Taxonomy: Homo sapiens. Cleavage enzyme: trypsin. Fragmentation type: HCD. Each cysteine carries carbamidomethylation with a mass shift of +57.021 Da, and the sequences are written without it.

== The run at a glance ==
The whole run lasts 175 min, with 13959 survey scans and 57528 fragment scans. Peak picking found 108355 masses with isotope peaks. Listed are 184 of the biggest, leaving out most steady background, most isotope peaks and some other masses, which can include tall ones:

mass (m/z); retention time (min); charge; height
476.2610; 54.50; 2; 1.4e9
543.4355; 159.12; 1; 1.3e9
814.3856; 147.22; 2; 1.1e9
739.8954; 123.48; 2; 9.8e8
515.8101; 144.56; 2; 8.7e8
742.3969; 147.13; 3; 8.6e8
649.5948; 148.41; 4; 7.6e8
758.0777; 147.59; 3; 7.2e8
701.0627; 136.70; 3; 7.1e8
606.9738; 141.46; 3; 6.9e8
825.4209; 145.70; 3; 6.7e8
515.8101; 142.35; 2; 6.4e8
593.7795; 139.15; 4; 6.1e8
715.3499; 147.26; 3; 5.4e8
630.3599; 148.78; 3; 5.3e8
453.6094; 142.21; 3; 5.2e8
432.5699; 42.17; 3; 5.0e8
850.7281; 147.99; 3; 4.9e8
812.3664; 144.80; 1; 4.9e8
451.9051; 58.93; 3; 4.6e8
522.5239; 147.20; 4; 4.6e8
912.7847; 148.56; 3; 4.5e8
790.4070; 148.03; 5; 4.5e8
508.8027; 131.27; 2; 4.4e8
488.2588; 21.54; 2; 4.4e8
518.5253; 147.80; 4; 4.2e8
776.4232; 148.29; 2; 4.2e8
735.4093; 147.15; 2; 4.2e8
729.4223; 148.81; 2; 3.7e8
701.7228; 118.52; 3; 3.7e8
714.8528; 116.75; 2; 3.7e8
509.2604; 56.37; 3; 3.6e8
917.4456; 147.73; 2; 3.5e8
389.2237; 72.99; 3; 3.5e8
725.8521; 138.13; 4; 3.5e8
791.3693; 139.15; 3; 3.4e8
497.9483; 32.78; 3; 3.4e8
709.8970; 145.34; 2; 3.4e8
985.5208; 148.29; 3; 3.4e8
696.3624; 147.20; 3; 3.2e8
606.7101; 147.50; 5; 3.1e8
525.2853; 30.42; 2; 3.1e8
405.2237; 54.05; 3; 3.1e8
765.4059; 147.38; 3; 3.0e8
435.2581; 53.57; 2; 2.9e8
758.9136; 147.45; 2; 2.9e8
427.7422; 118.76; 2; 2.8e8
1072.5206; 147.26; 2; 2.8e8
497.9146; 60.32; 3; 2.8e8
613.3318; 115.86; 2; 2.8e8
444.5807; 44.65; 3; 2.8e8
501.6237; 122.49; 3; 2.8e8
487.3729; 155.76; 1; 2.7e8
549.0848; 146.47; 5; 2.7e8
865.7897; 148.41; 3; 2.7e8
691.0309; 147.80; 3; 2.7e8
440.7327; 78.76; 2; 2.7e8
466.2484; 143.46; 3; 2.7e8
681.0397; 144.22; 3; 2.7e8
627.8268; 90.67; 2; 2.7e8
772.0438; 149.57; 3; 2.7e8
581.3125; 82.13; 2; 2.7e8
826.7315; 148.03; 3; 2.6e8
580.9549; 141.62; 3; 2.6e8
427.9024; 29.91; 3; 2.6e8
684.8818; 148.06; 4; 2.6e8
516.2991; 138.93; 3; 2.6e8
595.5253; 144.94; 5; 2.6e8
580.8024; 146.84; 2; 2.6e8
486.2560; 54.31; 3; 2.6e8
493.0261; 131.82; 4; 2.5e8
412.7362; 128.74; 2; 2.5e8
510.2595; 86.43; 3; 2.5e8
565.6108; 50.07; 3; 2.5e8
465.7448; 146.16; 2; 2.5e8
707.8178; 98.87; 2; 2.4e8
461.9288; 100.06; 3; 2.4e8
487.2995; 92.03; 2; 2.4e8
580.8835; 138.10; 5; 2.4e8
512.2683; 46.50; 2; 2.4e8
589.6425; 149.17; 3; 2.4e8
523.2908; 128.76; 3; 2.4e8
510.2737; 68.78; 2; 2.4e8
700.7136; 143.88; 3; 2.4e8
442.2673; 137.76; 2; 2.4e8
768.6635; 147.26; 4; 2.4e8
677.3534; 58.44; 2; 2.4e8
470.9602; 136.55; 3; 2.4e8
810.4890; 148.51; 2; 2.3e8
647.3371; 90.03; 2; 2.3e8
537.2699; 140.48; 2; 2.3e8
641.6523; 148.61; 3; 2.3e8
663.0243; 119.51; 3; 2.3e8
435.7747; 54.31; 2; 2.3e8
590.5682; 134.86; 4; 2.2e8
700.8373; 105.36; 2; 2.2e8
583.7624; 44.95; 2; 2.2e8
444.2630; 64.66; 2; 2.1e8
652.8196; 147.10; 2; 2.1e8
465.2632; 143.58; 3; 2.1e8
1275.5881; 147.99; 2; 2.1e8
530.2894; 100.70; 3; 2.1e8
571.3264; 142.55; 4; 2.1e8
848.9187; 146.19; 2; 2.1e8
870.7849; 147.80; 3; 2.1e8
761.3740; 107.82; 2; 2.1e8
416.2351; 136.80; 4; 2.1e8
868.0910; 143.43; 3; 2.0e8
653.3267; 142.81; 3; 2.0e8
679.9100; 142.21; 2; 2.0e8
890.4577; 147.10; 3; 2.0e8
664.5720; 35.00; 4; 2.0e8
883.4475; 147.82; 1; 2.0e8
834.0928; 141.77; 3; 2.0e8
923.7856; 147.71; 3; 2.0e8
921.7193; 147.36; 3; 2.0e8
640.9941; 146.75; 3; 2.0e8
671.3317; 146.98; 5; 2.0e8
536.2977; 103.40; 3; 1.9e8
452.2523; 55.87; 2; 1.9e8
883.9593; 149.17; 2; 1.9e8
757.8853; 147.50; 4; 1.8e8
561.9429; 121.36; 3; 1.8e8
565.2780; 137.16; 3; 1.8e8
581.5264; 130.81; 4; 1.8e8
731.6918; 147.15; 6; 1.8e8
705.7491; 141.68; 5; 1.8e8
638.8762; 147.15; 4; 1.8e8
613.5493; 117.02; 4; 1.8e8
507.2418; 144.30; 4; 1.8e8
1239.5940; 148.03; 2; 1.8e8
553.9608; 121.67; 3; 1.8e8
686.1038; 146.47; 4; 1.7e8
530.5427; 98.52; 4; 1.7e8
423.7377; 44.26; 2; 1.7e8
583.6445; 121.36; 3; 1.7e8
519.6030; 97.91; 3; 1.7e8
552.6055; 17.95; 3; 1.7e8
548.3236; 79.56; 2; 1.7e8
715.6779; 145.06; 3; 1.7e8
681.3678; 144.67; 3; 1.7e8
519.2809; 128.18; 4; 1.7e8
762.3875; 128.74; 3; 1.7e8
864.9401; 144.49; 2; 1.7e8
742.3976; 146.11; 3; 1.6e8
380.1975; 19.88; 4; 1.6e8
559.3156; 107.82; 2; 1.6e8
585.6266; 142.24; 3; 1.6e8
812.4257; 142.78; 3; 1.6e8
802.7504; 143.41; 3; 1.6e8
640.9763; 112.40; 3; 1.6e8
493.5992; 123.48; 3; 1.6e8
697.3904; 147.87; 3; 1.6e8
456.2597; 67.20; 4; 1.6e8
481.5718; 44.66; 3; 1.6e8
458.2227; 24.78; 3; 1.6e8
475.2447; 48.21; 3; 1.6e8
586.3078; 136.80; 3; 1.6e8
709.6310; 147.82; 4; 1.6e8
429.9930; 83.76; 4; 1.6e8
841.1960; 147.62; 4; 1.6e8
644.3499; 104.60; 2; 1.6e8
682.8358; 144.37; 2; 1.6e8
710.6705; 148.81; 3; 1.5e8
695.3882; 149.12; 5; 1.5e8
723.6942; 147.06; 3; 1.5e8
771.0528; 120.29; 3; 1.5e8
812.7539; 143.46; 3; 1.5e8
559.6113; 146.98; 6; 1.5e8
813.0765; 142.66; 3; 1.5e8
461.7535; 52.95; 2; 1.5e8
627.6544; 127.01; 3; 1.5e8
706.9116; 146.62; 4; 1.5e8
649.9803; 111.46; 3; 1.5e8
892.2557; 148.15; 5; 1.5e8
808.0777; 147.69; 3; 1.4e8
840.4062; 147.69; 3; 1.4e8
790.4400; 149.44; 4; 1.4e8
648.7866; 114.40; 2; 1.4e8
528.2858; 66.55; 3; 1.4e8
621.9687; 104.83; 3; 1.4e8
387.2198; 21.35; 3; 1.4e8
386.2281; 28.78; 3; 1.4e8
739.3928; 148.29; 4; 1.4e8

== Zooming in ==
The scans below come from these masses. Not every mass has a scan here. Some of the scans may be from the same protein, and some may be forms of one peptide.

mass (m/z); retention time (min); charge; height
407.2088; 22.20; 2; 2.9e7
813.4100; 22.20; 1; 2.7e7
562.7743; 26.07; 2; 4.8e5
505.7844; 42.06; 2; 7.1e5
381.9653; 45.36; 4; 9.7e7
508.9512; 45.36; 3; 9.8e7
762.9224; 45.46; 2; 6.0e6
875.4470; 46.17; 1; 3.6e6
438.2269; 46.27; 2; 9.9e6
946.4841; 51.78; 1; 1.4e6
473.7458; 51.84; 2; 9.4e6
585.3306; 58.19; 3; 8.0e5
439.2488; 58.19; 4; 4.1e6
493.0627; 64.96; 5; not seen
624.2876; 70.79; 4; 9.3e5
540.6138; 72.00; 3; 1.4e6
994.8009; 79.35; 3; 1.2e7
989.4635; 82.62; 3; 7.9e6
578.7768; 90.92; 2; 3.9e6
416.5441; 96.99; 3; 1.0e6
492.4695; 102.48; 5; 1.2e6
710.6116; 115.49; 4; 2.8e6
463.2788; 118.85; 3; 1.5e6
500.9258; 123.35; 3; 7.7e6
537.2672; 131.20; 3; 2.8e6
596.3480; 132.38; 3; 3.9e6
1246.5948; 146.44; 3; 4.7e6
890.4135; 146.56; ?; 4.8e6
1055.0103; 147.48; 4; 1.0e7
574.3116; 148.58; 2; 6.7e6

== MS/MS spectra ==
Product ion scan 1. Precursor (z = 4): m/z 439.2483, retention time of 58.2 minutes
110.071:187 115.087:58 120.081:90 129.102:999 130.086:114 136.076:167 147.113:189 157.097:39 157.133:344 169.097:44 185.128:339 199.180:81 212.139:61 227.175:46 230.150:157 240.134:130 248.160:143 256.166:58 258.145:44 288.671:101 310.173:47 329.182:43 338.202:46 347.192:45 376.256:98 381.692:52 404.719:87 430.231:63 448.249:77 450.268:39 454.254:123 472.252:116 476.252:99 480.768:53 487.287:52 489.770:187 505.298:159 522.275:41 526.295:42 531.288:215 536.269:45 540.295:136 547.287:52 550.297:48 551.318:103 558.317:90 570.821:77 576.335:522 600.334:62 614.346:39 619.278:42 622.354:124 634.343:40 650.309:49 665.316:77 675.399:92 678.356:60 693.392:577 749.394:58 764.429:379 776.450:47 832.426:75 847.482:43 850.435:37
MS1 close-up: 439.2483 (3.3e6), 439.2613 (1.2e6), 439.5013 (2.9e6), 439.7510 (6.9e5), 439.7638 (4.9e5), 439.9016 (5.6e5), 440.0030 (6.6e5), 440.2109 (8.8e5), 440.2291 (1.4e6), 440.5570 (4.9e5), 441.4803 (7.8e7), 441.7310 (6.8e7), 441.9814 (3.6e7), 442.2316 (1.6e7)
Peak labels: Imm-H 110.071 | y1-H2O 129.102 | y1-NH3 130.086 | y1 147.113 | b2-H2O 212.139 | b2 230.150 | y2 248.160 | int GVV 256.166 | b5++ 258.145 | y5++ 288.671 | int AEK 329.182 | y6++ 338.202 | y3 376.256 | b8++ 404.719 | int AEKT 430.231 | b9++ 454.254 | b10-H2O++ 480.768 | y4-H2O 487.287 | b10++ 489.770 | y4 505.298 | b11-H2O++ 531.288 | b11++ 540.295 | y11++ 570.821 | y5 576.335 | b6 614.346 | y6 675.399 | y7 776.450 | y8 847.482
Best candidate: TKEGVVHGVATVAEKTK
P(correct): 99%
Lower-ranked matches: none
From: Alpha-synuclein (SNCA, P37840)

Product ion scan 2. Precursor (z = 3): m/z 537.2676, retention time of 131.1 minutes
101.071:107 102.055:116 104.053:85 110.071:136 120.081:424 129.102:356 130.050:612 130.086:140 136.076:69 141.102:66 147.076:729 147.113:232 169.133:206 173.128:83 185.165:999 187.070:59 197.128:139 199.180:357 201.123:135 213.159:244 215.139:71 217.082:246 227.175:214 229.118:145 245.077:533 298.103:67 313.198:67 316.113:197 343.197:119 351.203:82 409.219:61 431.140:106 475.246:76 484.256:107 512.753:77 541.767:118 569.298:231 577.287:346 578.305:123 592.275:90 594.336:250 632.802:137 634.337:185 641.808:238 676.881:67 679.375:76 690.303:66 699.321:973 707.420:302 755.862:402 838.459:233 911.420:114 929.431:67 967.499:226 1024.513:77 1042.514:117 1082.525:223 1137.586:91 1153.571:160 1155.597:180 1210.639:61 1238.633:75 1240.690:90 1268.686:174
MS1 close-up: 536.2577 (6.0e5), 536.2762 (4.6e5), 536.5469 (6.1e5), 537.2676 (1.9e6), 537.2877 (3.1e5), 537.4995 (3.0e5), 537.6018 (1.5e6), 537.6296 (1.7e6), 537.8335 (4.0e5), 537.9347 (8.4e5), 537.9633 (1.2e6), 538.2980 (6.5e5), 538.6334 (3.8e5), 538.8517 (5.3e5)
Peak labels: Imm-E 102.055 | Imm-M 104.053 | Imm-F 120.081 | y1-H2O 129.102 | y1-NH3 130.086 | y1 147.113 | int LS-CO 173.128 | a2 185.165 | int AD 187.070 | int LS 201.123 | b2 213.159 | int DE-CO 217.082 | int LD 229.118 | int DE 245.077 | int DEA-H2O 298.103 | int DEA 316.113 | y3 351.203 | int DEAD 431.140 | y8-H2O++ 475.246 | y8++ 484.256 | y9++ 541.767 | y10++ 577.287 | y5 594.336 | y11-H2O++ 632.802 | y11++ 641.808 | y12++ 699.321 | y6 707.420 | y13++ 755.862 | y7 838.459 | y8 967.499 | y9 1082.525 | y10 1153.571
Best candidate: VLDEADEMLSRGFK
P(correct): 99%
Lower-ranked matches: none
From: Eukaryotic initiation factor 4A-II (EIF4A2, Q14240) (or a close relative)

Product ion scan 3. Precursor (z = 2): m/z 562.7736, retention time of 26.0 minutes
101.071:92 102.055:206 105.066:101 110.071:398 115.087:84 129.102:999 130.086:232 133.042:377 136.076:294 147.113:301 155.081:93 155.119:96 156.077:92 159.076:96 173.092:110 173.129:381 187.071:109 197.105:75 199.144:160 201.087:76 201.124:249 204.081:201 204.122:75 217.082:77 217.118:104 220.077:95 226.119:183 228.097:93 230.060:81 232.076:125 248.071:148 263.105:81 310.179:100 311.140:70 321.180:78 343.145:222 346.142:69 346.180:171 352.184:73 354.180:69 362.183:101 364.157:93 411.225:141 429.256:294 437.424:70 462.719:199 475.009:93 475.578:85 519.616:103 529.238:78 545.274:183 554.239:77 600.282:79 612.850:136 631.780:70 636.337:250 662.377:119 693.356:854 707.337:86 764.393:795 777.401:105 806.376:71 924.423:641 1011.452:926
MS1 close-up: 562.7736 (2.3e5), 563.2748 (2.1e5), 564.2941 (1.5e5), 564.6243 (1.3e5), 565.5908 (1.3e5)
Peak labels: Imm-Q 101.071 | y1-H2O 129.102 | y1-NH3 130.086 | Imm-C(cam) 133.042 | Imm-Y 136.076 | y1 147.113 | int GP 155.081 | a2 173.129 | b2 201.124 | int CA-CO 204.081 | int SC-CO 220.077 | int PQ 226.119 | int SC-H2O 230.060 | int CA 232.076 | int SC 248.071 | y2 310.179 | b3-H2O 343.145 | int AGPQ 354.180 | y3 411.225 | y8++ 462.719 | y5 636.337 | y6 693.356 | y7 764.393 | y8 924.423 | y9 1011.452
Best candidate: ISCAGPQTYK
P(correct): 99%
Lower-ranked matches: none
From: Zinc finger RNA-binding protein (ZFR, Q96KR1)

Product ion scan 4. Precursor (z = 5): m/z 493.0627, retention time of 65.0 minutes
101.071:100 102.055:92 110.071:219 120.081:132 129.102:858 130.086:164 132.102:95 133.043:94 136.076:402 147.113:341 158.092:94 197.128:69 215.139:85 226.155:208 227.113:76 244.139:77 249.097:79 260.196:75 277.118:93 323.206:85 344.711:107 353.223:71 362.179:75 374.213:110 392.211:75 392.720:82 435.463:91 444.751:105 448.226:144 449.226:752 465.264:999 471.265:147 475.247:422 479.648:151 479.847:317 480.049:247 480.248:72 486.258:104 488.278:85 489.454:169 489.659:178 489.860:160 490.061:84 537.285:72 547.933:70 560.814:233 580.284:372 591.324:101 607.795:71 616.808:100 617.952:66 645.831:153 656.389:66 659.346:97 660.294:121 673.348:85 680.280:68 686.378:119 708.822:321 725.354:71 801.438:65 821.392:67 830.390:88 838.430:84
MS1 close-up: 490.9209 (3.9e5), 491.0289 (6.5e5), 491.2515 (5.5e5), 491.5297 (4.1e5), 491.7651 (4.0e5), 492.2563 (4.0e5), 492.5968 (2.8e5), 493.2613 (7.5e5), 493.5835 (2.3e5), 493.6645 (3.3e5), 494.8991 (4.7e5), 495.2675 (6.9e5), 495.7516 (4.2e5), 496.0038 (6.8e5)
Peak labels: a1 101.071 | Imm-H 110.071 | y1-H2O 129.102 | y1-NH3 130.086 | Imm-C(cam) 133.043 | Imm-Y 136.076 | y1 147.113 | int PPK 323.206 | prec-NH3^5 489.659 | prec-NH3^5 M+1 489.860 | prec-NH3^5 M+2 490.061 | y13+++ 547.933 | y14+++ 580.284 | y10++ 660.294 | y11++ 708.822 | y13++ 821.392
Best candidate: QLKPKQPPKPPQIHYCDVCK
P(correct): 90%
Lower-ranked matches: none
From: Zinc finger RNA-binding protein (ZFR, Q96KR1)

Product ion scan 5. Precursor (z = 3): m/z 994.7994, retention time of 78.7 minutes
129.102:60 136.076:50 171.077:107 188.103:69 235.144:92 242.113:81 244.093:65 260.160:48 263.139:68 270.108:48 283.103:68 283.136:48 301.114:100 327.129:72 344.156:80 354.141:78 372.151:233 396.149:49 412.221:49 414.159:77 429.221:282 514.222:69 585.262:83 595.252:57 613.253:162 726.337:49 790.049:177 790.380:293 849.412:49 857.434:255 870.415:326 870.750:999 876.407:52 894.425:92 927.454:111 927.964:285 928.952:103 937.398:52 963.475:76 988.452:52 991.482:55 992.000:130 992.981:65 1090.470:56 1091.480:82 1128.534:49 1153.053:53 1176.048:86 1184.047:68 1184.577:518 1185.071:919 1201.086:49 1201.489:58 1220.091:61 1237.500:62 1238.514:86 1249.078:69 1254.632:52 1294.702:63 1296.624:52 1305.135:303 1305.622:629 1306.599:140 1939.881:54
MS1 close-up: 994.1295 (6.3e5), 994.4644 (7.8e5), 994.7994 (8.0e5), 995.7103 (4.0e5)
Peak labels: no ion series assigned
Best candidate: no reliable match

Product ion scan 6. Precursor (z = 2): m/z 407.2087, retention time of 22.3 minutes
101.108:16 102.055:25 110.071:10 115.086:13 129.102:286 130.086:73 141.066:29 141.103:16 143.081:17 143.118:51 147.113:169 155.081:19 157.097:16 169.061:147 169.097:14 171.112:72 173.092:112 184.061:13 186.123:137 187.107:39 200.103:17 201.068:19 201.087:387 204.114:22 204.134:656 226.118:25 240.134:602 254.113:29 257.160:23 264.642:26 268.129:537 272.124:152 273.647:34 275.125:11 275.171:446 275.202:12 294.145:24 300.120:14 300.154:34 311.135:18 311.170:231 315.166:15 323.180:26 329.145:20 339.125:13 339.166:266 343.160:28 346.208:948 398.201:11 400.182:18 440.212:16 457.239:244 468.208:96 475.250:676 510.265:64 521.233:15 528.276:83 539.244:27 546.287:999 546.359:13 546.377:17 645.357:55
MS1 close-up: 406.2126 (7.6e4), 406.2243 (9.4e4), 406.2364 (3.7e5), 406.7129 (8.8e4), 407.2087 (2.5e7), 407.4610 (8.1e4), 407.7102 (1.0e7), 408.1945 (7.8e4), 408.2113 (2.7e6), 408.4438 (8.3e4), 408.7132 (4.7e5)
Peak labels: Imm-K 101.108 | Imm-E 102.055 | int AA-CO 115.086 | y1-H2O 129.102 | y1-NH3 130.086 | a2 141.066 | int AA 143.081 | int VA-CO 143.118 | y1 147.113 | int GV 157.097 | b2 169.061 | int VA 171.112 | int AE-CO 173.092 | y2-H2O 186.123 | y2-NH3 187.107 | int AAG 200.103 | int AE 201.087 | y2 204.134 | a3 240.134 | int AEA-H2O 254.113 | y3-H2O 257.160 | y6-H2O++ 264.642 | b3 268.129 | int AEA 272.124 | y6++ 273.647 | y3 275.171 | int VAE 300.154 | a4 311.170 | y7++ 323.180 | int EAAG 329.145 | b4 339.166 | int AEAA 343.160 | y4 346.208 | prec-H2O++ 398.201 | a5 440.212 | y5-H2O 457.239 | b5 468.208 | y5 475.250 | b6-H2O 521.233 | y6-H2O 528.276 | b6 539.244 | y6 546.287 | y7 645.357
Best candidate: (-17.03)-QGVAEAAGK
P(correct): 99%
Lower-ranked matches: none
From: Alpha-synuclein (SNCA, P37840)

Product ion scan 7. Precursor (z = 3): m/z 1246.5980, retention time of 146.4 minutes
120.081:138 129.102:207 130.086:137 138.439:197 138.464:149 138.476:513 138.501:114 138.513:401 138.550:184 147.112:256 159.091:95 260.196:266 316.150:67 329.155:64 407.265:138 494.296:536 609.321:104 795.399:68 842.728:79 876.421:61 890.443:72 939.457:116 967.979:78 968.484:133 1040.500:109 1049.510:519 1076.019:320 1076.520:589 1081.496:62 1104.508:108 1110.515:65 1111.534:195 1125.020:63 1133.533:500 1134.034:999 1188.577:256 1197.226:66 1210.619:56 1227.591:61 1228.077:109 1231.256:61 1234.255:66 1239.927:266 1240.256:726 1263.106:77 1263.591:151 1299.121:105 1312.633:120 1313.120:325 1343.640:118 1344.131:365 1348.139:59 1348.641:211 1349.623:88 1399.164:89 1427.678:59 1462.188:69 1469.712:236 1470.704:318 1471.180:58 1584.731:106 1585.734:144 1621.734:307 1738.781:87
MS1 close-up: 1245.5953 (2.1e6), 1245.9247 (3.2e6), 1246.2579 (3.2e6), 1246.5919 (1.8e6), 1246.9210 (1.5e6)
Peak labels: Imm-F 120.081 | y1-H2O 129.102 | y1-NH3 130.086 | y1 147.112 | Imm-W 159.091 | y2 260.196 | int VTD 316.150 | b3 329.155 | y3 407.265 | y4 494.296 | y5 609.321 | y6 795.399 | b17++ 890.443 | y8 939.457 | b19++ 968.484 | y9 1040.500 | b11 1049.510 | b21++ 1076.520 | y10 1111.534 | b22-H2O++ 1125.020 | b22++ 1134.034 | y34+++ 1188.577 | y11 1210.619 | b24++ 1228.077 | prec-H2O+++ 1239.927 | prec-NH3+++ 1240.256 | b25++ 1263.591 | b26++ 1313.120 | y25++ 1344.131 | b27++ 1348.641 | b28++ 1399.164 | b29++ 1427.678 | b30-H2O++ 1462.188 | y14 1469.712 | y14 M+1 1470.704 | b30++ 1471.180 | y15 1584.731 | y15 M+1 1585.734 | b32++ 1621.734 | b34++ 1738.781
Best candidate: GDRAGVLAGHDN(+0.98)RVSCLGVTDDGMAVATGSWDSFLK selected as M+2
P(correct): 65%
Lower-ranked matches: GDRAGVLAGHDNRVSCLGVTDDGMAVATGSWDSFLK selected as M+3, 20%
Deamidation and a 13C precursor both add about 1 Da.
From: Guanine nucleotide-binding protein G(I)/G(S)/G(T) subunit beta-2 (GNB2, P62879)

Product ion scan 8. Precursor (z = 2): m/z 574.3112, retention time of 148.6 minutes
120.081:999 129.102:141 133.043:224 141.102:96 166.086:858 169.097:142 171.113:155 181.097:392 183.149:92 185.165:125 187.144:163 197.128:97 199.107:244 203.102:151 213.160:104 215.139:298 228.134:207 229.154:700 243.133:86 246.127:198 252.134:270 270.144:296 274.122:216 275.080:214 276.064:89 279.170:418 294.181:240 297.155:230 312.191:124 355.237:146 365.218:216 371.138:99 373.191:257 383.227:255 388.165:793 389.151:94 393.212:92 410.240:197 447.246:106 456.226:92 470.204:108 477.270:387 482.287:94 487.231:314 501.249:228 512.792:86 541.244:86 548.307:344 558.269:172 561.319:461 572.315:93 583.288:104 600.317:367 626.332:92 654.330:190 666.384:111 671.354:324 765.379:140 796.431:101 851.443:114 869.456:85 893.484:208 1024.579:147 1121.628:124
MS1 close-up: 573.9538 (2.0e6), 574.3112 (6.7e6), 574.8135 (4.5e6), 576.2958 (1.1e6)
Peak labels: Imm-F 120.081 | Imm-C(cam) 133.043 | y1 166.086 | b2 228.134 | int APT-H2O 252.134 | int APT 270.144 | y2 279.170 | int PTL-H2O 294.181 | int PTL 312.191 | b3-NH3 371.138 | int CLV 373.191 | int APTL 383.227 | b3 388.165 | y4 477.270 | int NCLV 487.231 | b4 501.249 | y5 548.307 | b5-NH3 583.288 | b5 600.317 | b6-NH3 654.330 | b6 671.354 | b8-H2O 851.443 | b8 869.456
Best candidate: LNCLVAPTLF
P(correct): 99%
Lower-ranked matches: none
From: Probable D-lactate dehydrogenase, mitochondrial (LDHD, Q86WU2)

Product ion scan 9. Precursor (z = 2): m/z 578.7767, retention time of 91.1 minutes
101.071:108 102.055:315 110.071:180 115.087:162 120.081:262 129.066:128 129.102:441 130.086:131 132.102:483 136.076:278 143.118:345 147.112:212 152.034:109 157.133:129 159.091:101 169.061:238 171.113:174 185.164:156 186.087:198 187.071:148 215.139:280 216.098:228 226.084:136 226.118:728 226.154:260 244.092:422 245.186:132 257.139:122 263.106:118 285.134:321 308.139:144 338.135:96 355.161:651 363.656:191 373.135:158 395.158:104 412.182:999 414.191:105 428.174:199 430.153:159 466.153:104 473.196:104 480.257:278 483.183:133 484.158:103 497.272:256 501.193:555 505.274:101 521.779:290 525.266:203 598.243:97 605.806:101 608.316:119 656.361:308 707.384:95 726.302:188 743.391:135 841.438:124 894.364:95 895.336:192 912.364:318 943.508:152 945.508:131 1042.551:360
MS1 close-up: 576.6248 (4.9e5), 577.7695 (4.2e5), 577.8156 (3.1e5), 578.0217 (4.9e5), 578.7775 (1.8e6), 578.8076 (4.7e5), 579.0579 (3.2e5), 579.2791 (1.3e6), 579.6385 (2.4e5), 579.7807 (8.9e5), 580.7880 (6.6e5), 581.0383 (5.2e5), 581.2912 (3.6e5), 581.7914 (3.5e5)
Peak labels: Imm-Q 101.071 | Imm-E 102.055 | y1 132.102 | a2 216.098 | b2-H2O 226.084 | int GAP 226.118 | b2 244.092 | y2 245.186 | int PQE 355.161 | b3 373.135 | int PQEG 412.182 | b4 430.153 | a5 473.196 | b5-H2O 483.183 | b5 501.193 | int PQEGI 525.266 | b6 598.243 | y6 656.361 | b7 726.302 | b9-H2O 894.364 | b9-NH3 895.336 | b9 912.364
Best candidate: NEEGAPQEGIL
P(correct): 99%
Lower-ranked matches: none
From: Alpha-synuclein (SNCA, P37840)

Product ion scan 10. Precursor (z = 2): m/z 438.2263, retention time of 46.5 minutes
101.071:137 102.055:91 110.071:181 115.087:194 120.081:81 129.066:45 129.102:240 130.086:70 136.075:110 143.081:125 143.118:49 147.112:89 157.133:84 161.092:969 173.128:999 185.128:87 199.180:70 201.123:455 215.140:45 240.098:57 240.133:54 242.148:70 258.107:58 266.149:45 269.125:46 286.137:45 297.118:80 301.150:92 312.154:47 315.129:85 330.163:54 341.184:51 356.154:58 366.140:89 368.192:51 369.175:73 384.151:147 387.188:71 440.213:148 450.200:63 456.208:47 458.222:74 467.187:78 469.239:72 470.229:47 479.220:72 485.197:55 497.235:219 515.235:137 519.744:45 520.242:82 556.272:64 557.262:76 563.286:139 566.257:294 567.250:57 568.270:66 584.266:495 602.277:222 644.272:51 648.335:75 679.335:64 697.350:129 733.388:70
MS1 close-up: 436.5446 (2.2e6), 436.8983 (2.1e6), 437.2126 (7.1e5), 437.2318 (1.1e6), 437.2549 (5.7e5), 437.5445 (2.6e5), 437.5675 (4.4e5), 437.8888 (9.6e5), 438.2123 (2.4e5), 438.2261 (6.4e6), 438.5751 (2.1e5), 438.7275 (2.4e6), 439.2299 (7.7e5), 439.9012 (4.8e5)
Peak labels: int GA-CO 101.071 | Imm-E 102.055 | int GA 129.066 | y2-H2O 143.081 | int IA-CO 157.133 | y2 161.092 | a2 173.128 | int IA 185.128 | b2 201.123 | int EGA-H2O 240.098 | int EGA 258.107 | int VEG 286.137 | b3-H2O 312.154 | int EGAG 315.129 | b3 330.163 | b4-H2O 369.175 | b4 387.188 | b5-H2O 440.213 | b5 458.222 | b6-H2O 497.235 | b7-H2O 584.266 | b7 602.277 | b8-H2O 697.350
Best candidate: TVEGAGSIAA
P(correct): 99%
Lower-ranked matches: none
From: Alpha-synuclein (SNCA, P37840)

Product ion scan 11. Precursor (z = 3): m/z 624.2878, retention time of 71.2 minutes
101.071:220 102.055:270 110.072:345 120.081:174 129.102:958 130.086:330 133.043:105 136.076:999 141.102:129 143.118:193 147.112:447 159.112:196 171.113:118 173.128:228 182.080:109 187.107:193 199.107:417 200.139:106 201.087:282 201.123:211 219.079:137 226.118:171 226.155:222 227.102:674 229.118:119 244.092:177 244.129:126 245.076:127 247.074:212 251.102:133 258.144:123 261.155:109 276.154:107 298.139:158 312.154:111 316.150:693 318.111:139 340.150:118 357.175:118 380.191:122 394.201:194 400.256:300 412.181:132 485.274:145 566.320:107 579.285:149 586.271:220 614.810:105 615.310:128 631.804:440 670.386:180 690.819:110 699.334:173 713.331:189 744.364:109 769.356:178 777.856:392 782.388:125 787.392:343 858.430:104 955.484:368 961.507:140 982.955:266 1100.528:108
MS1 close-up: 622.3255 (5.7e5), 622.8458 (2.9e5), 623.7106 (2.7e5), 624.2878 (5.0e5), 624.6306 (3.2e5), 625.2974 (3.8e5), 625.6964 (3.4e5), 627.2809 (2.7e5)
Peak labels: Imm-Q 101.071 | Imm-E 102.055 | Imm-Y 136.076 | y2-H2O 201.087 | b2-H2O 226.118 | b2-NH3 227.102 | b2 244.129 | y3-H2O 298.139 | y3 316.150 | int DQL 357.175 | b4 485.274 | b11++ 631.804 | b6 670.386 | b12++ 713.331 | b13++ 777.856
Best candidate: KDQLGKEGYQDYEPEA selected as M+1
P(correct): 90%
Lower-ranked matches: none
From: a variant or close relative of Alpha-synuclein (SNCA, P37840)

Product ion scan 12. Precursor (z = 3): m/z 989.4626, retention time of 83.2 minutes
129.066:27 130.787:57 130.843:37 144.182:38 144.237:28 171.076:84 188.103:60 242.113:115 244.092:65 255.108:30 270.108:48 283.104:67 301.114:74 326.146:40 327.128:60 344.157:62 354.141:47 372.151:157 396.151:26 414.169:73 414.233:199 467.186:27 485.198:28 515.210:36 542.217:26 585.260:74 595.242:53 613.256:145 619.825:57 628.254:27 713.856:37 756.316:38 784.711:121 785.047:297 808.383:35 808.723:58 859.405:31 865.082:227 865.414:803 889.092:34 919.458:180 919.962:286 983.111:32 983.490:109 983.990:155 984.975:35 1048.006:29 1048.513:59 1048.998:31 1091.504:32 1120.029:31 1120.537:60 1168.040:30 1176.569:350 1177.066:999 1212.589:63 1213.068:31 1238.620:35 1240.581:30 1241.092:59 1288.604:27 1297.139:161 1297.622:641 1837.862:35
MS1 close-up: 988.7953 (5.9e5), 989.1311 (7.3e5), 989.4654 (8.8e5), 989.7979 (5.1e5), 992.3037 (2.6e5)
Peak labels: b4 515.210 | y19-H2O++ 1168.040 | y19++ 1177.066 | b20++ 1213.068
Best candidate: QQEEVFRNLDAQYEMARSQTHTQ(+0.98)R
P(correct): 20%
Lower-ranked matches: QQEEVFRN(+0.98)LDAQYEMARSQTHTQR, 15%; QQEEVFRNLDAQYEMARSQTHTQR selected as M+1, 10%; QQEEVFRNLDAQ(+0.98)YEMARSQTHTQR, 5%; anything else, 50%
Deamidation and a 13C precursor both add about 1 Da.
From: Arginine/serine-rich coiled-coil protein 2 (RSRC2, Q7L4I2), if the peptide is right

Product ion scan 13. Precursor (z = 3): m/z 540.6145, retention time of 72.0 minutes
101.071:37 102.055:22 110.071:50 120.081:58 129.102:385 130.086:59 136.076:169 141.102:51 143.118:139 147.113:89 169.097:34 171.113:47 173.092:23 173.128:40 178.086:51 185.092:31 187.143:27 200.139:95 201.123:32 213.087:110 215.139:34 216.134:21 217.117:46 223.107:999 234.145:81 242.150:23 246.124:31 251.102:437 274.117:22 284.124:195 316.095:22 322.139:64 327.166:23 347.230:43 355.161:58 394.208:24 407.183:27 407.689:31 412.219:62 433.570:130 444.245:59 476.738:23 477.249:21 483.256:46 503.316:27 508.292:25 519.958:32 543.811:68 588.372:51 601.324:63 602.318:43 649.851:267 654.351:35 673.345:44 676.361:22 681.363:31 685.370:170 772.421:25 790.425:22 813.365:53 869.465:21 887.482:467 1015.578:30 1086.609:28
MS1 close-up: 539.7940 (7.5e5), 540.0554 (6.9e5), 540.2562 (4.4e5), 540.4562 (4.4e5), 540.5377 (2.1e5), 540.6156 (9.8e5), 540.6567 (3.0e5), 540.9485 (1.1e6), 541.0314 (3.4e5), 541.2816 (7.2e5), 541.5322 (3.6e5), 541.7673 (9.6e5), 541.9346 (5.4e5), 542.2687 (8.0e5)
Peak labels: Imm-Q 101.071 | y1-H2O 129.102 | y1-NH3 130.086 | Imm-Y 136.076 | int AP-CO 141.102 | y1 147.113 | int AP 169.097 | int LS-CO 173.128 | int PS 185.092 | int AK 200.139 | int LS 201.123 | int PD 213.087 | y2-H2O 216.134 | y2-NH3 217.117 | a2 223.107 | y2 234.145 | int LQ 242.150 | b2 251.102 | int APD 284.124 | b3 322.139 | y3 347.230 | int APDA 355.161 | int PDAK 412.219 | y12+++ 433.570 | y8++ 444.245 | y9++ 508.292 | y10++ 543.811 | y5 588.372 | y11++ 601.324 | y12++ 649.851 | y13-H2O++ 676.361 | y13++ 685.370 | y7-H2O 772.421 | y7 790.425 | y8-H2O 869.465 | y8 887.482 | y9 1015.578 | y10 1086.609
Best candidate: SYAPDAKPSDLQLSK
P(correct): 99%
Lower-ranked matches: none
From: Membrane protein MLC1 (MLC1, Q15049)

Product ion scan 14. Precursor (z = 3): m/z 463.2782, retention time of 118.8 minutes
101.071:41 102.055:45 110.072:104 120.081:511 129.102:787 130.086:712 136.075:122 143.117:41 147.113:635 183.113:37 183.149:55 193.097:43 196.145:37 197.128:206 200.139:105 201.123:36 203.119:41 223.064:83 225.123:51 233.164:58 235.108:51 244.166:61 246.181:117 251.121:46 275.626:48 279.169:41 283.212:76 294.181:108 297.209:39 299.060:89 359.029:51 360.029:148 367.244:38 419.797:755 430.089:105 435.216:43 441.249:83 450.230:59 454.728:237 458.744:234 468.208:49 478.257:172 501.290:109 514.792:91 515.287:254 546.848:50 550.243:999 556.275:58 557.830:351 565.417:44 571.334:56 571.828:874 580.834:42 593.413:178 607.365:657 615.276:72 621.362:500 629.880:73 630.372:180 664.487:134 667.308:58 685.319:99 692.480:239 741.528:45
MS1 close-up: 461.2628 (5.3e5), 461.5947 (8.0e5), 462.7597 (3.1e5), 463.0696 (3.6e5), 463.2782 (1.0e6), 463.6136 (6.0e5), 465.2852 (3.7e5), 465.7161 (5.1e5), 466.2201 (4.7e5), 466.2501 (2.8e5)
Peak labels: Imm-F 120.081 | y1-H2O 129.102 | y1-NH3 130.086 | y1 147.113 | y2 246.181 | a2 251.121 | b4++ 275.626 | int PIR 367.244 | y7++ 419.797 | b3 435.216 | b7-NH3++ 450.230 | b7++ 458.744 | b8++ 515.287 | y9-NH3++ 546.848 | b4 550.243 | b9++ 571.828 | int PIRIL 593.413 | b10++ 621.362 | int PIRILV 692.480 | y6 741.528
Best candidate: FMRDPIRILVK
P(correct): 99%
Lower-ranked matches: none
From: Eukaryotic initiation factor 4A-II (EIF4A2, Q14240) (or a close relative)

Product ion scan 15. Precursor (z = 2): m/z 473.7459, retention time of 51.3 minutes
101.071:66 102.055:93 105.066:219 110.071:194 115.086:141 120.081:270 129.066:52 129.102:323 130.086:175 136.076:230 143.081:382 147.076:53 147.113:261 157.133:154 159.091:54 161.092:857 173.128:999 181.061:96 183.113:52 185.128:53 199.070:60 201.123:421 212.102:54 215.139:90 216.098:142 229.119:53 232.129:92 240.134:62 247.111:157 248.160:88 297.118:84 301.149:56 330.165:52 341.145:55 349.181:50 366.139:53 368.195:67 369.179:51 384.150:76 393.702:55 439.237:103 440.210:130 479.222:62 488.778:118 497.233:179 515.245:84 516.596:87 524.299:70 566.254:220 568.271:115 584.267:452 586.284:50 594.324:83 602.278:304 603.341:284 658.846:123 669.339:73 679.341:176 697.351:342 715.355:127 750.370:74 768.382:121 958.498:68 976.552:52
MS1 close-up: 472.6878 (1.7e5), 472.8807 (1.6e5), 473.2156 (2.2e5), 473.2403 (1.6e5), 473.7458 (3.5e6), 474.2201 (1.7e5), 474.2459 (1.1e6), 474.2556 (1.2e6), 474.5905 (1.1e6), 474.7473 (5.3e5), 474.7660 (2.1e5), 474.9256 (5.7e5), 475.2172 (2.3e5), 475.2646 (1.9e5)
Against scan 10, the neutral mass is about 71.04 Da heavier. Recurring here: that scan's b2, b3, b7 and y2.
Peak labels: int GA-CO 101.071 | Imm-E 102.055 | int GA 129.066 | y2-H2O 143.081 | int IA-CO 157.133 | y2 161.092 | a2 173.128 | b2-H2O 183.113 | int IA 185.128 | b2 201.123 | int AGS 216.098 | int VE 229.119 | y3 232.129 | b3 330.165 | b4-H2O 369.179 | b5-H2O 440.210 | b6-H2O 497.233 | b6 515.245 | b7-H2O 584.267 | b7 602.278 | b8-H2O 697.351 | b8 715.355 | b9-H2O 768.382
Best candidate: TVEGAGSIAAA
P(correct): 99%
Lower-ranked matches: none
From: Alpha-synuclein (SNCA, P37840)

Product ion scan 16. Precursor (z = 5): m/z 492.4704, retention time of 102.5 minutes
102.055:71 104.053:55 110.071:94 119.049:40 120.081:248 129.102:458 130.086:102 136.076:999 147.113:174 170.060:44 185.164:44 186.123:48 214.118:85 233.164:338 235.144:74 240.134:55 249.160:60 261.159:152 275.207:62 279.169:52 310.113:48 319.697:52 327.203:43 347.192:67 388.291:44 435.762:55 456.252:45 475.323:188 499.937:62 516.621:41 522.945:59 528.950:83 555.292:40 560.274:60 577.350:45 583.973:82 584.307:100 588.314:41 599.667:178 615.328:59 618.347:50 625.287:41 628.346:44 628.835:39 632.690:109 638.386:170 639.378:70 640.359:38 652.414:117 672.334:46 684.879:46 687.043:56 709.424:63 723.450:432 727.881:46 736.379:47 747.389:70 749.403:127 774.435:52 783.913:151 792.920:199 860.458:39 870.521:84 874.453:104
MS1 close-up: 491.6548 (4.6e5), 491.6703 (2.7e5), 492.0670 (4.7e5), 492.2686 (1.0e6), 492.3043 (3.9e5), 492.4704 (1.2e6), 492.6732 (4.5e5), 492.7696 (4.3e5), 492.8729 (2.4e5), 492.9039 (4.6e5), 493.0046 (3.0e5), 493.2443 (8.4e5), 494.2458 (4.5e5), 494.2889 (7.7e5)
Peak labels: a1 102.055 | Imm-H 110.071 | y1-H2O 129.102 | y1-NH3 130.086 | Imm-Y 136.076 | y1 147.113 | y3 347.192 | y9++ 456.252 | y18+++ 599.667 | y6 618.347 | y19+++ 632.690 | y20+++ 687.043 | y8 774.435
Best candidate: EGVLYVGSKTKEGVVHGVATVAEK selected as M+1
P(correct): 75%
Lower-ranked matches: anything else, 25%
From: Alpha-synuclein (SNCA, P37840), if the peptide is right

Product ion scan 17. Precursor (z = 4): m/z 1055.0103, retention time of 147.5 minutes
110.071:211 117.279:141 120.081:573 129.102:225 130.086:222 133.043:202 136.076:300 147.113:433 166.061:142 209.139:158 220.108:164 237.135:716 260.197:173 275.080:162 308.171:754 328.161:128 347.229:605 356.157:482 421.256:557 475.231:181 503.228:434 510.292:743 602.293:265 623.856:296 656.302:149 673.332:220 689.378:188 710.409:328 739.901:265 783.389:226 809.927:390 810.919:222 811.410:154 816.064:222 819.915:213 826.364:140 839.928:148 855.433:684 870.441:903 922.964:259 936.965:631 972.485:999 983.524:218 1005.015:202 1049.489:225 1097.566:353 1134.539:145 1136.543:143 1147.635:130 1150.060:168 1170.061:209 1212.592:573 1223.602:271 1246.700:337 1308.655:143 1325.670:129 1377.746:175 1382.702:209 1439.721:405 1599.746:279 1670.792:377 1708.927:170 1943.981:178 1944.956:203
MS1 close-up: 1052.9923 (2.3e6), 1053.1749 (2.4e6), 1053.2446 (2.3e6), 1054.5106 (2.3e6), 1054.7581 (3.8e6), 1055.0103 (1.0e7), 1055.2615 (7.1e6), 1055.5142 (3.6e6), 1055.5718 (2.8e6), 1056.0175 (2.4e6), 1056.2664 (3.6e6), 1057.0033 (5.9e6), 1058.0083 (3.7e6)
Peak labels: Imm-H 110.071 | Imm-F 120.081 | y1-H2O 129.102 | y1-NH3 130.086 | Imm-C(cam) 133.043 | Imm-Y 136.076 | y1 147.113 | a2 209.139 | b2 237.135 | y2 260.197 | int CGG 275.080 | b3 308.171 | y3 347.229 | int PSGN 356.157 | b4 421.256 | int PSGNF 503.228 | y4 510.292 | int PSGNFV 602.293 | b11++ 623.856 | b12++ 689.378 | y6 710.409 | b13++ 739.901 | b22+++ 816.064 | b14++ 819.915 | b15++ 855.433 | y7 870.441 | b16++ 936.965 | b17++ 972.485 | y8 983.524 | y9 1097.566 | y21++ 1136.543 | b10 1147.635 | b21++ 1150.060 | y10 1212.592 | b22++ 1223.602 | b11 1246.700 | b24++ 1308.655 | y11 1325.670 | b12 1377.746 | y12 1382.702 | y13 1439.721 | y14 1599.746 | y15 1670.792
Best candidate: VHAIPLRSSWVMTCAYAPSGNFVACGGLDNICSIYSLK selected as M+2
P(correct): 99%
Lower-ranked matches: none
From: Guanine nucleotide-binding protein G(I)/G(S)/G(T) subunit beta-2 (GNB2, P62879)

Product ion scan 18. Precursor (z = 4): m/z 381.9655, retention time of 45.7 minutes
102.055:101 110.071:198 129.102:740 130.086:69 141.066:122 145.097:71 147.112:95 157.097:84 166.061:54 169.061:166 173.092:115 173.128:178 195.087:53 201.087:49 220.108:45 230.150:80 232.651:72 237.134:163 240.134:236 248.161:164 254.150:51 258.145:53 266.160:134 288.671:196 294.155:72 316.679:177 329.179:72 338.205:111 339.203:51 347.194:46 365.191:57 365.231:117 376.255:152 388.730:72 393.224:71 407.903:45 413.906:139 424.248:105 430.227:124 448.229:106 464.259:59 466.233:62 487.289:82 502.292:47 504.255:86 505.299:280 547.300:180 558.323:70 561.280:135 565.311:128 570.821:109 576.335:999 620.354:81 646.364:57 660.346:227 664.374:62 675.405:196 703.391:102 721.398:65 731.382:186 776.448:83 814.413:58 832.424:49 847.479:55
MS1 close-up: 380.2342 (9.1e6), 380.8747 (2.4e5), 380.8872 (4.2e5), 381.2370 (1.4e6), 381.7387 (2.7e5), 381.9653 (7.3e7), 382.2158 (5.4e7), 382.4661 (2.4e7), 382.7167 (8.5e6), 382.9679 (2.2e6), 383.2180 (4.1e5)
Against scan 1, the neutral mass is about 229.13 Da lighter. Shared peaks include that scan's y3, y4, y5, y5++, y6, y6++, y7 and y11++.
Peak labels: a1 102.055 | Imm-H 110.071 | y1-H2O 129.102 | y1-NH3 130.086 | int AT-CO 145.097 | y1 147.112 | int GV 157.097 | b2-H2O 169.061 | int AT 173.092 | int HG 195.087 | int AE 201.087 | y2-H2O 230.150 | int VH 237.134 | y2 248.161 | a3 258.145 | y5++ 288.671 | int VHG 294.155 | int AEK 329.179 | y6++ 338.205 | int HGVA 365.191 | y3 376.255 | y7++ 388.730 | int GVVH 393.224 | y12+++ 413.906 | y8++ 424.248 | int AEKT 430.227 | y4-H2O 487.289 | y10++ 502.292 | b5-H2O 504.255 | y4 505.299 | y5-H2O 558.323 | b6-H2O 561.280 | y11++ 570.821 | y5 576.335 | y12++ 620.354 | b7-H2O 660.346 | y6 675.405 | b8-H2O 731.382 | y7 776.448 | b9-H2O 832.424
Best candidate: EGVVHGVATVAEKTK
P(correct): 99%
Lower-ranked matches: none
From: Alpha-synuclein (SNCA, P37840)

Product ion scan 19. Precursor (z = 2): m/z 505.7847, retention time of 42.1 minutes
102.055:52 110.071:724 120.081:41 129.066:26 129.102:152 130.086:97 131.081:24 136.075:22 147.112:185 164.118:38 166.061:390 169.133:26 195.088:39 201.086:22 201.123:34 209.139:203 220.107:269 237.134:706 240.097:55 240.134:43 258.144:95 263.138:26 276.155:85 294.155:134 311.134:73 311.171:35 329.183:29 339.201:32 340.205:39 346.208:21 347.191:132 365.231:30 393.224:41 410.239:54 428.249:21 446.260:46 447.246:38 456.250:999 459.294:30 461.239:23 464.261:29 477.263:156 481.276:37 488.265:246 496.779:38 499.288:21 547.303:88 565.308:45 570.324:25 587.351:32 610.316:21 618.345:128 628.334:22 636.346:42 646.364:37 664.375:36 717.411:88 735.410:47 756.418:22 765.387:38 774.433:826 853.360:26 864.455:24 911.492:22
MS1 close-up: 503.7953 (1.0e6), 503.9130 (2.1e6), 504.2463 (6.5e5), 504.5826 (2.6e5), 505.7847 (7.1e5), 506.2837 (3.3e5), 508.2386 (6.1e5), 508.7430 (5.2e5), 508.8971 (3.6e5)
Peak labels: Imm-E 102.055 | Imm-H 110.071 | y1-H2O 129.102 | y1-NH3 130.086 | y1 147.112 | int HG 195.088 | int AE 201.086 | int TV 201.123 | a2 209.139 | b2 237.134 | y2-H2O 258.144 | y2 276.155 | b3 294.155 | y3-H2O 329.183 | y3 347.191 | a4 365.231 | b4 393.224 | y4-H2O 428.249 | y4 446.260 | y9-H2O++ 447.246 | y9++ 456.250 | b5 464.261 | prec-H2O++ 496.779 | y5 547.303 | b6 565.308 | y6 618.345 | b7-H2O 646.364 | b7 664.375 | y7 717.411 | b8 735.410 | y8-H2O 756.418 | y8 774.433 | b9 864.455 | y9 911.492
Best candidate: VHGVATVAEK
P(correct): 99%
Lower-ranked matches: none
From: Alpha-synuclein (SNCA, P37840)

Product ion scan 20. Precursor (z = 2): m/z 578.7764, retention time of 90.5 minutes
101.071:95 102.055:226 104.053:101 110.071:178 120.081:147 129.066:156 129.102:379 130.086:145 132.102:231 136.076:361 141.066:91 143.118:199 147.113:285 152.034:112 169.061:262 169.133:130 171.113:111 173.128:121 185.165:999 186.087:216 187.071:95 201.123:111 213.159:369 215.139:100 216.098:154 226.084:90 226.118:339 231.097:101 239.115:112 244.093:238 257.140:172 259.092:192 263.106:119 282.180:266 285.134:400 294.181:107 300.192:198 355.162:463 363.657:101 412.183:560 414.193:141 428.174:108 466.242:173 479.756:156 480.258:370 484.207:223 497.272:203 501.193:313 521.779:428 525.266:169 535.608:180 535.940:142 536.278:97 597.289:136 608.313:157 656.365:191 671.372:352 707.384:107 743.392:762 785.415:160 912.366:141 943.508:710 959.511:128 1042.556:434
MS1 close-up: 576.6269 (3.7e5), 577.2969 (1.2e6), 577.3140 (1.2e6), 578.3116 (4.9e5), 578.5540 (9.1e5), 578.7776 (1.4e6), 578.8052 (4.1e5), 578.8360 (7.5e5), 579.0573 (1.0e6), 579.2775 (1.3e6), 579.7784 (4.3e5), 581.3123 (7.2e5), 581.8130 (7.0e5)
Same precursor as scan 9. Recurring here: that scan's b2, b5, b9, y1 and y6.
Peak labels: Imm-Q 101.071 | Imm-E 102.055 | y1 132.102 | a2 216.098 | b2-H2O 226.084 | b2 244.093 | b5 501.193 | y6 656.365 | b9 912.366
Best candidate: NEEGAPQEGIL
P(correct): 65%
Lower-ranked matches: anything else, 35%
From: Alpha-synuclein (SNCA, P37840), if the peptide is right

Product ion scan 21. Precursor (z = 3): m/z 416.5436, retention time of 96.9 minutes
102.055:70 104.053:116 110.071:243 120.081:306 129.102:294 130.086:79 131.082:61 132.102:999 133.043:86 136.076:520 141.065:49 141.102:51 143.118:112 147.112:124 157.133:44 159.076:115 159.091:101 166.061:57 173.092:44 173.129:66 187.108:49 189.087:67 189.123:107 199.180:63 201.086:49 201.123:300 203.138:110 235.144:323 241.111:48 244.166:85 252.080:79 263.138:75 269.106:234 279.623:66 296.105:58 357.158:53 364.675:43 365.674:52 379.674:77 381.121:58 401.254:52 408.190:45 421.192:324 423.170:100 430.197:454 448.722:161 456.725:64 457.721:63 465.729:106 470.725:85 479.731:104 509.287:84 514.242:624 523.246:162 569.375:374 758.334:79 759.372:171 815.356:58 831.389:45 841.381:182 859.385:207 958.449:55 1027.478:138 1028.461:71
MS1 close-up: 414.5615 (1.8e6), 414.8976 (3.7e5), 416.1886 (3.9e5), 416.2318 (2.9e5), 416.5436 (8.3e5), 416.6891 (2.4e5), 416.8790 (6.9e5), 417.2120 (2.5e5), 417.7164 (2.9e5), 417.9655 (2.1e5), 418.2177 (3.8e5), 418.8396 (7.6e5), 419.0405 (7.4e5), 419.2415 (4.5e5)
Peak labels: Imm-M 104.053 | Imm-H 110.071 | Imm-F 120.081 | int SA-CO 131.082 | y1 132.102 | int SA-H2O 141.065 | int SA 159.076 | int TV-CO 173.129 | int VS 187.108 | int TV 201.123 | y2 203.138 | a2 241.111 | b2 269.106 | b6++ 379.674 | b7-H2O++ 421.192 | b7++ 430.197 | b8-H2O++ 470.725 | b8++ 479.731 | b9-H2O++ 514.242 | b9++ 523.246 | b6 758.334 | a7 831.389 | b7-H2O 841.381 | b7 859.385 | b8 958.449 | b9-H2O 1027.478 | b9-NH3 1028.461
Best candidate: MHARDFTVSAL
P(correct): 99%
Lower-ranked matches: none
From: Eukaryotic initiation factor 4A-II (EIF4A2, Q14240)

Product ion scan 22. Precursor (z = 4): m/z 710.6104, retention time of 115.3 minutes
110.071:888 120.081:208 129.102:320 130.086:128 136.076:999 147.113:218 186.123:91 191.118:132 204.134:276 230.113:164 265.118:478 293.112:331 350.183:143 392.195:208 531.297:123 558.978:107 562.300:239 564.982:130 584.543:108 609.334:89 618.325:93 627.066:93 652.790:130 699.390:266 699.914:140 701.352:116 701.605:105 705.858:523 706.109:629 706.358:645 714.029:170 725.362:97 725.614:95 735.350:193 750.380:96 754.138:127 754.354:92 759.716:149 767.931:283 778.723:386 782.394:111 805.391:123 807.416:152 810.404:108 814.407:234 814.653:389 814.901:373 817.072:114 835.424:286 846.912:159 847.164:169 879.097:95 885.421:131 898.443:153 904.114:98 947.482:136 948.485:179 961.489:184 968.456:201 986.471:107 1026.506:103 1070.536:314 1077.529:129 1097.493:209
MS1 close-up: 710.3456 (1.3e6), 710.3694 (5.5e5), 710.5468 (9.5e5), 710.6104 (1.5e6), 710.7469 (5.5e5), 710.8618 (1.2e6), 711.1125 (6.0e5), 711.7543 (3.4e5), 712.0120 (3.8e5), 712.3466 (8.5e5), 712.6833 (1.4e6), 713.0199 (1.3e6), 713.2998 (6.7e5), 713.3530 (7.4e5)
Peak labels: Imm-H 110.071 | Imm-F 120.081 | y1-H2O 129.102 | y1-NH3 130.086 | y1 147.113 | y2-H2O 186.123 | a2 191.118 | y2 204.134 | y7++ 350.183 | y4 392.195 | b15+++ 531.297 | y6 562.300 | b16+++ 564.982 | b17+++ 618.325 | y13++ 652.790 | prec-H2O++++ 705.858 | prec-NH3++++ 706.109 | prec-NH3++++ M+1 706.358 | b20+++ 714.029 | b21+++ 759.716 | b14++ 767.931 | b22+++ 778.723 | y23+++ 807.416 | b24+++ 835.424 | b25+++ 879.097 | y9 885.421 | y10-H2O 968.456 | y10 986.471 | b20++ 1070.536
Best candidate: AFAEQLGRRALALHGTCTGEHGIGMGK selected as M+1
P(correct): 99%
Lower-ranked matches: none
From: Probable D-lactate dehydrogenase, mitochondrial (LDHD, Q86WU2)

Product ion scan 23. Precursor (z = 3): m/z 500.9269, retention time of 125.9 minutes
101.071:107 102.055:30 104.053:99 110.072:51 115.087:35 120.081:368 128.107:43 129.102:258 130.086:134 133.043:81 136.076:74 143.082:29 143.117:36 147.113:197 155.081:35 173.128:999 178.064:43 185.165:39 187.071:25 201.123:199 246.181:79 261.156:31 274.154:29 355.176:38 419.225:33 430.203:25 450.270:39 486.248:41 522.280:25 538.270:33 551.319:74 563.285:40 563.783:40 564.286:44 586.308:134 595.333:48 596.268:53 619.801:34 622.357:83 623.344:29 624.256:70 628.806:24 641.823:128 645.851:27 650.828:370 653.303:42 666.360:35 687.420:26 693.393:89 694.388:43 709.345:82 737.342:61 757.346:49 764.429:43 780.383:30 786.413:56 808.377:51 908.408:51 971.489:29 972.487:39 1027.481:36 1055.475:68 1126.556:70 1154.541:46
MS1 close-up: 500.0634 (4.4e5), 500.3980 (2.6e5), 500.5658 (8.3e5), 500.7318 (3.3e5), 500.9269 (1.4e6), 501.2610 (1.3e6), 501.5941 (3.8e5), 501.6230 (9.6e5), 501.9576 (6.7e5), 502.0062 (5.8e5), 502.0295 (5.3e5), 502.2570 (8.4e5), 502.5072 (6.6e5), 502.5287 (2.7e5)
Peak labels: no ion series assigned
Best candidate: no peptide assigned

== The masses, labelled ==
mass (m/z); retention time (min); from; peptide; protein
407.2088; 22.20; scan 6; (-17.03)-QGVAEAAGK; SNCA
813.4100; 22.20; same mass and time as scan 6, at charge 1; (-17.03)-QGVAEAAGK; SNCA
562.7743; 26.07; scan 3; ISCAGPQTYK; ZFR
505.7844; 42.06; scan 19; VHGVATVAEK; SNCA
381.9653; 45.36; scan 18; EGVVHGVATVAEKTK; SNCA
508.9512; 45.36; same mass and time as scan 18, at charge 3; EGVVHGVATVAEKTK; SNCA
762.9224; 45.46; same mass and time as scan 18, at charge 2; EGVVHGVATVAEKTK; SNCA
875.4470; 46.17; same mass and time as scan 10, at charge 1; TVEGAGSIAA; SNCA
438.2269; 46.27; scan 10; TVEGAGSIAA; SNCA
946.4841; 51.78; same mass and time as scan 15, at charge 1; TVEGAGSIAAA; SNCA
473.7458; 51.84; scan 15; TVEGAGSIAAA; SNCA
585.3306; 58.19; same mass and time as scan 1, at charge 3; TKEGVVHGVATVAEKTK; SNCA
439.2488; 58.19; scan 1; TKEGVVHGVATVAEKTK; SNCA
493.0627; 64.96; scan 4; QLKPKQPPKPPQIHYCDVCK; ZFR
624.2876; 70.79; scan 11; KDQLGKEGYQDYEPEA selected as M+1; a variant or close relative of SNCA
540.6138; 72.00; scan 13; SYAPDAKPSDLQLSK; MLC1
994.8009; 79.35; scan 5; unassigned; -
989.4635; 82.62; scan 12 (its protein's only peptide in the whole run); QQEEVFRNLDAQYEMARSQTHTQ(+0.98)R (only a guess); RSRC2, if the peptide is right (rests on one peptide)
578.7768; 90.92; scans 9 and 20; NEEGAPQEGIL; SNCA
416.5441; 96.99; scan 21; MHARDFTVSAL; EIF4A2
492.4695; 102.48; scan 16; EGVLYVGSKTKEGVVHGVATVAEK selected as M+1 (uncertain); SNCA, if the peptide is right
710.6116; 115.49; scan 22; AFAEQLGRRALALHGTCTGEHGIGMGK selected as M+1; LDHD
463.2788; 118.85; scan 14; FMRDPIRILVK; EIF4A2 (or a close relative)
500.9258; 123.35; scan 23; unassigned; -
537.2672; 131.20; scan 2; VLDEADEMLSRGFK; EIF4A2 (or a close relative)
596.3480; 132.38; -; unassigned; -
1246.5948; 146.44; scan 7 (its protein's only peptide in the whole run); GDRAGVLAGHDN(+0.98)RVSCLGVTDDGMAVATGSWDSFLK selected as M+2 (uncertain); GNB2 (rests on one peptide)
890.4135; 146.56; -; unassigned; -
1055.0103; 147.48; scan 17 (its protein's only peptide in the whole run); VHAIPLRSSWVMTCAYAPSGNFVACGGLDNICSIYSLK selected as M+2; GNB2 (rests on one peptide)
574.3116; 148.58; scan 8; LNCLVAPTLF; LDHD

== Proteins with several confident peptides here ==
- Scans 1, 6, 9, 10, 11, 15, 18 and 19: 8 peptides of Alpha-synuclein (SNCA, P37840) or of its close relatives. Scans 16 and 20 may belong here too.
- Scans 2, 14 and 21: 3 peptides of Eukaryotic initiation factor 4A-II (EIF4A2, Q14240). These scans cover residues 181-194, 228-238 and 293-303 of its 407 residues. 2 of the peptides could also come from a close relative.
- Scans 3 and 4: 2 peptides of Zinc finger RNA-binding protein (ZFR, Q96KR1). These scans cover residues 318-347 of its 1074 residues.
- Scans 7 and 17: 2 peptides of Guanine nucleotide-binding protein G(I)/G(S)/G(T) subunit beta-2 (GNB2, P62879). These scans cover residues 90-127 and 302-337 of its 340 residues.
- Scans 8 and 22: 2 peptides of Probable D-lactate dehydrogenase, mitochondrial (LDHD, Q86WU2). These scans cover residues 316-325 and 446-472 of its 507 residues.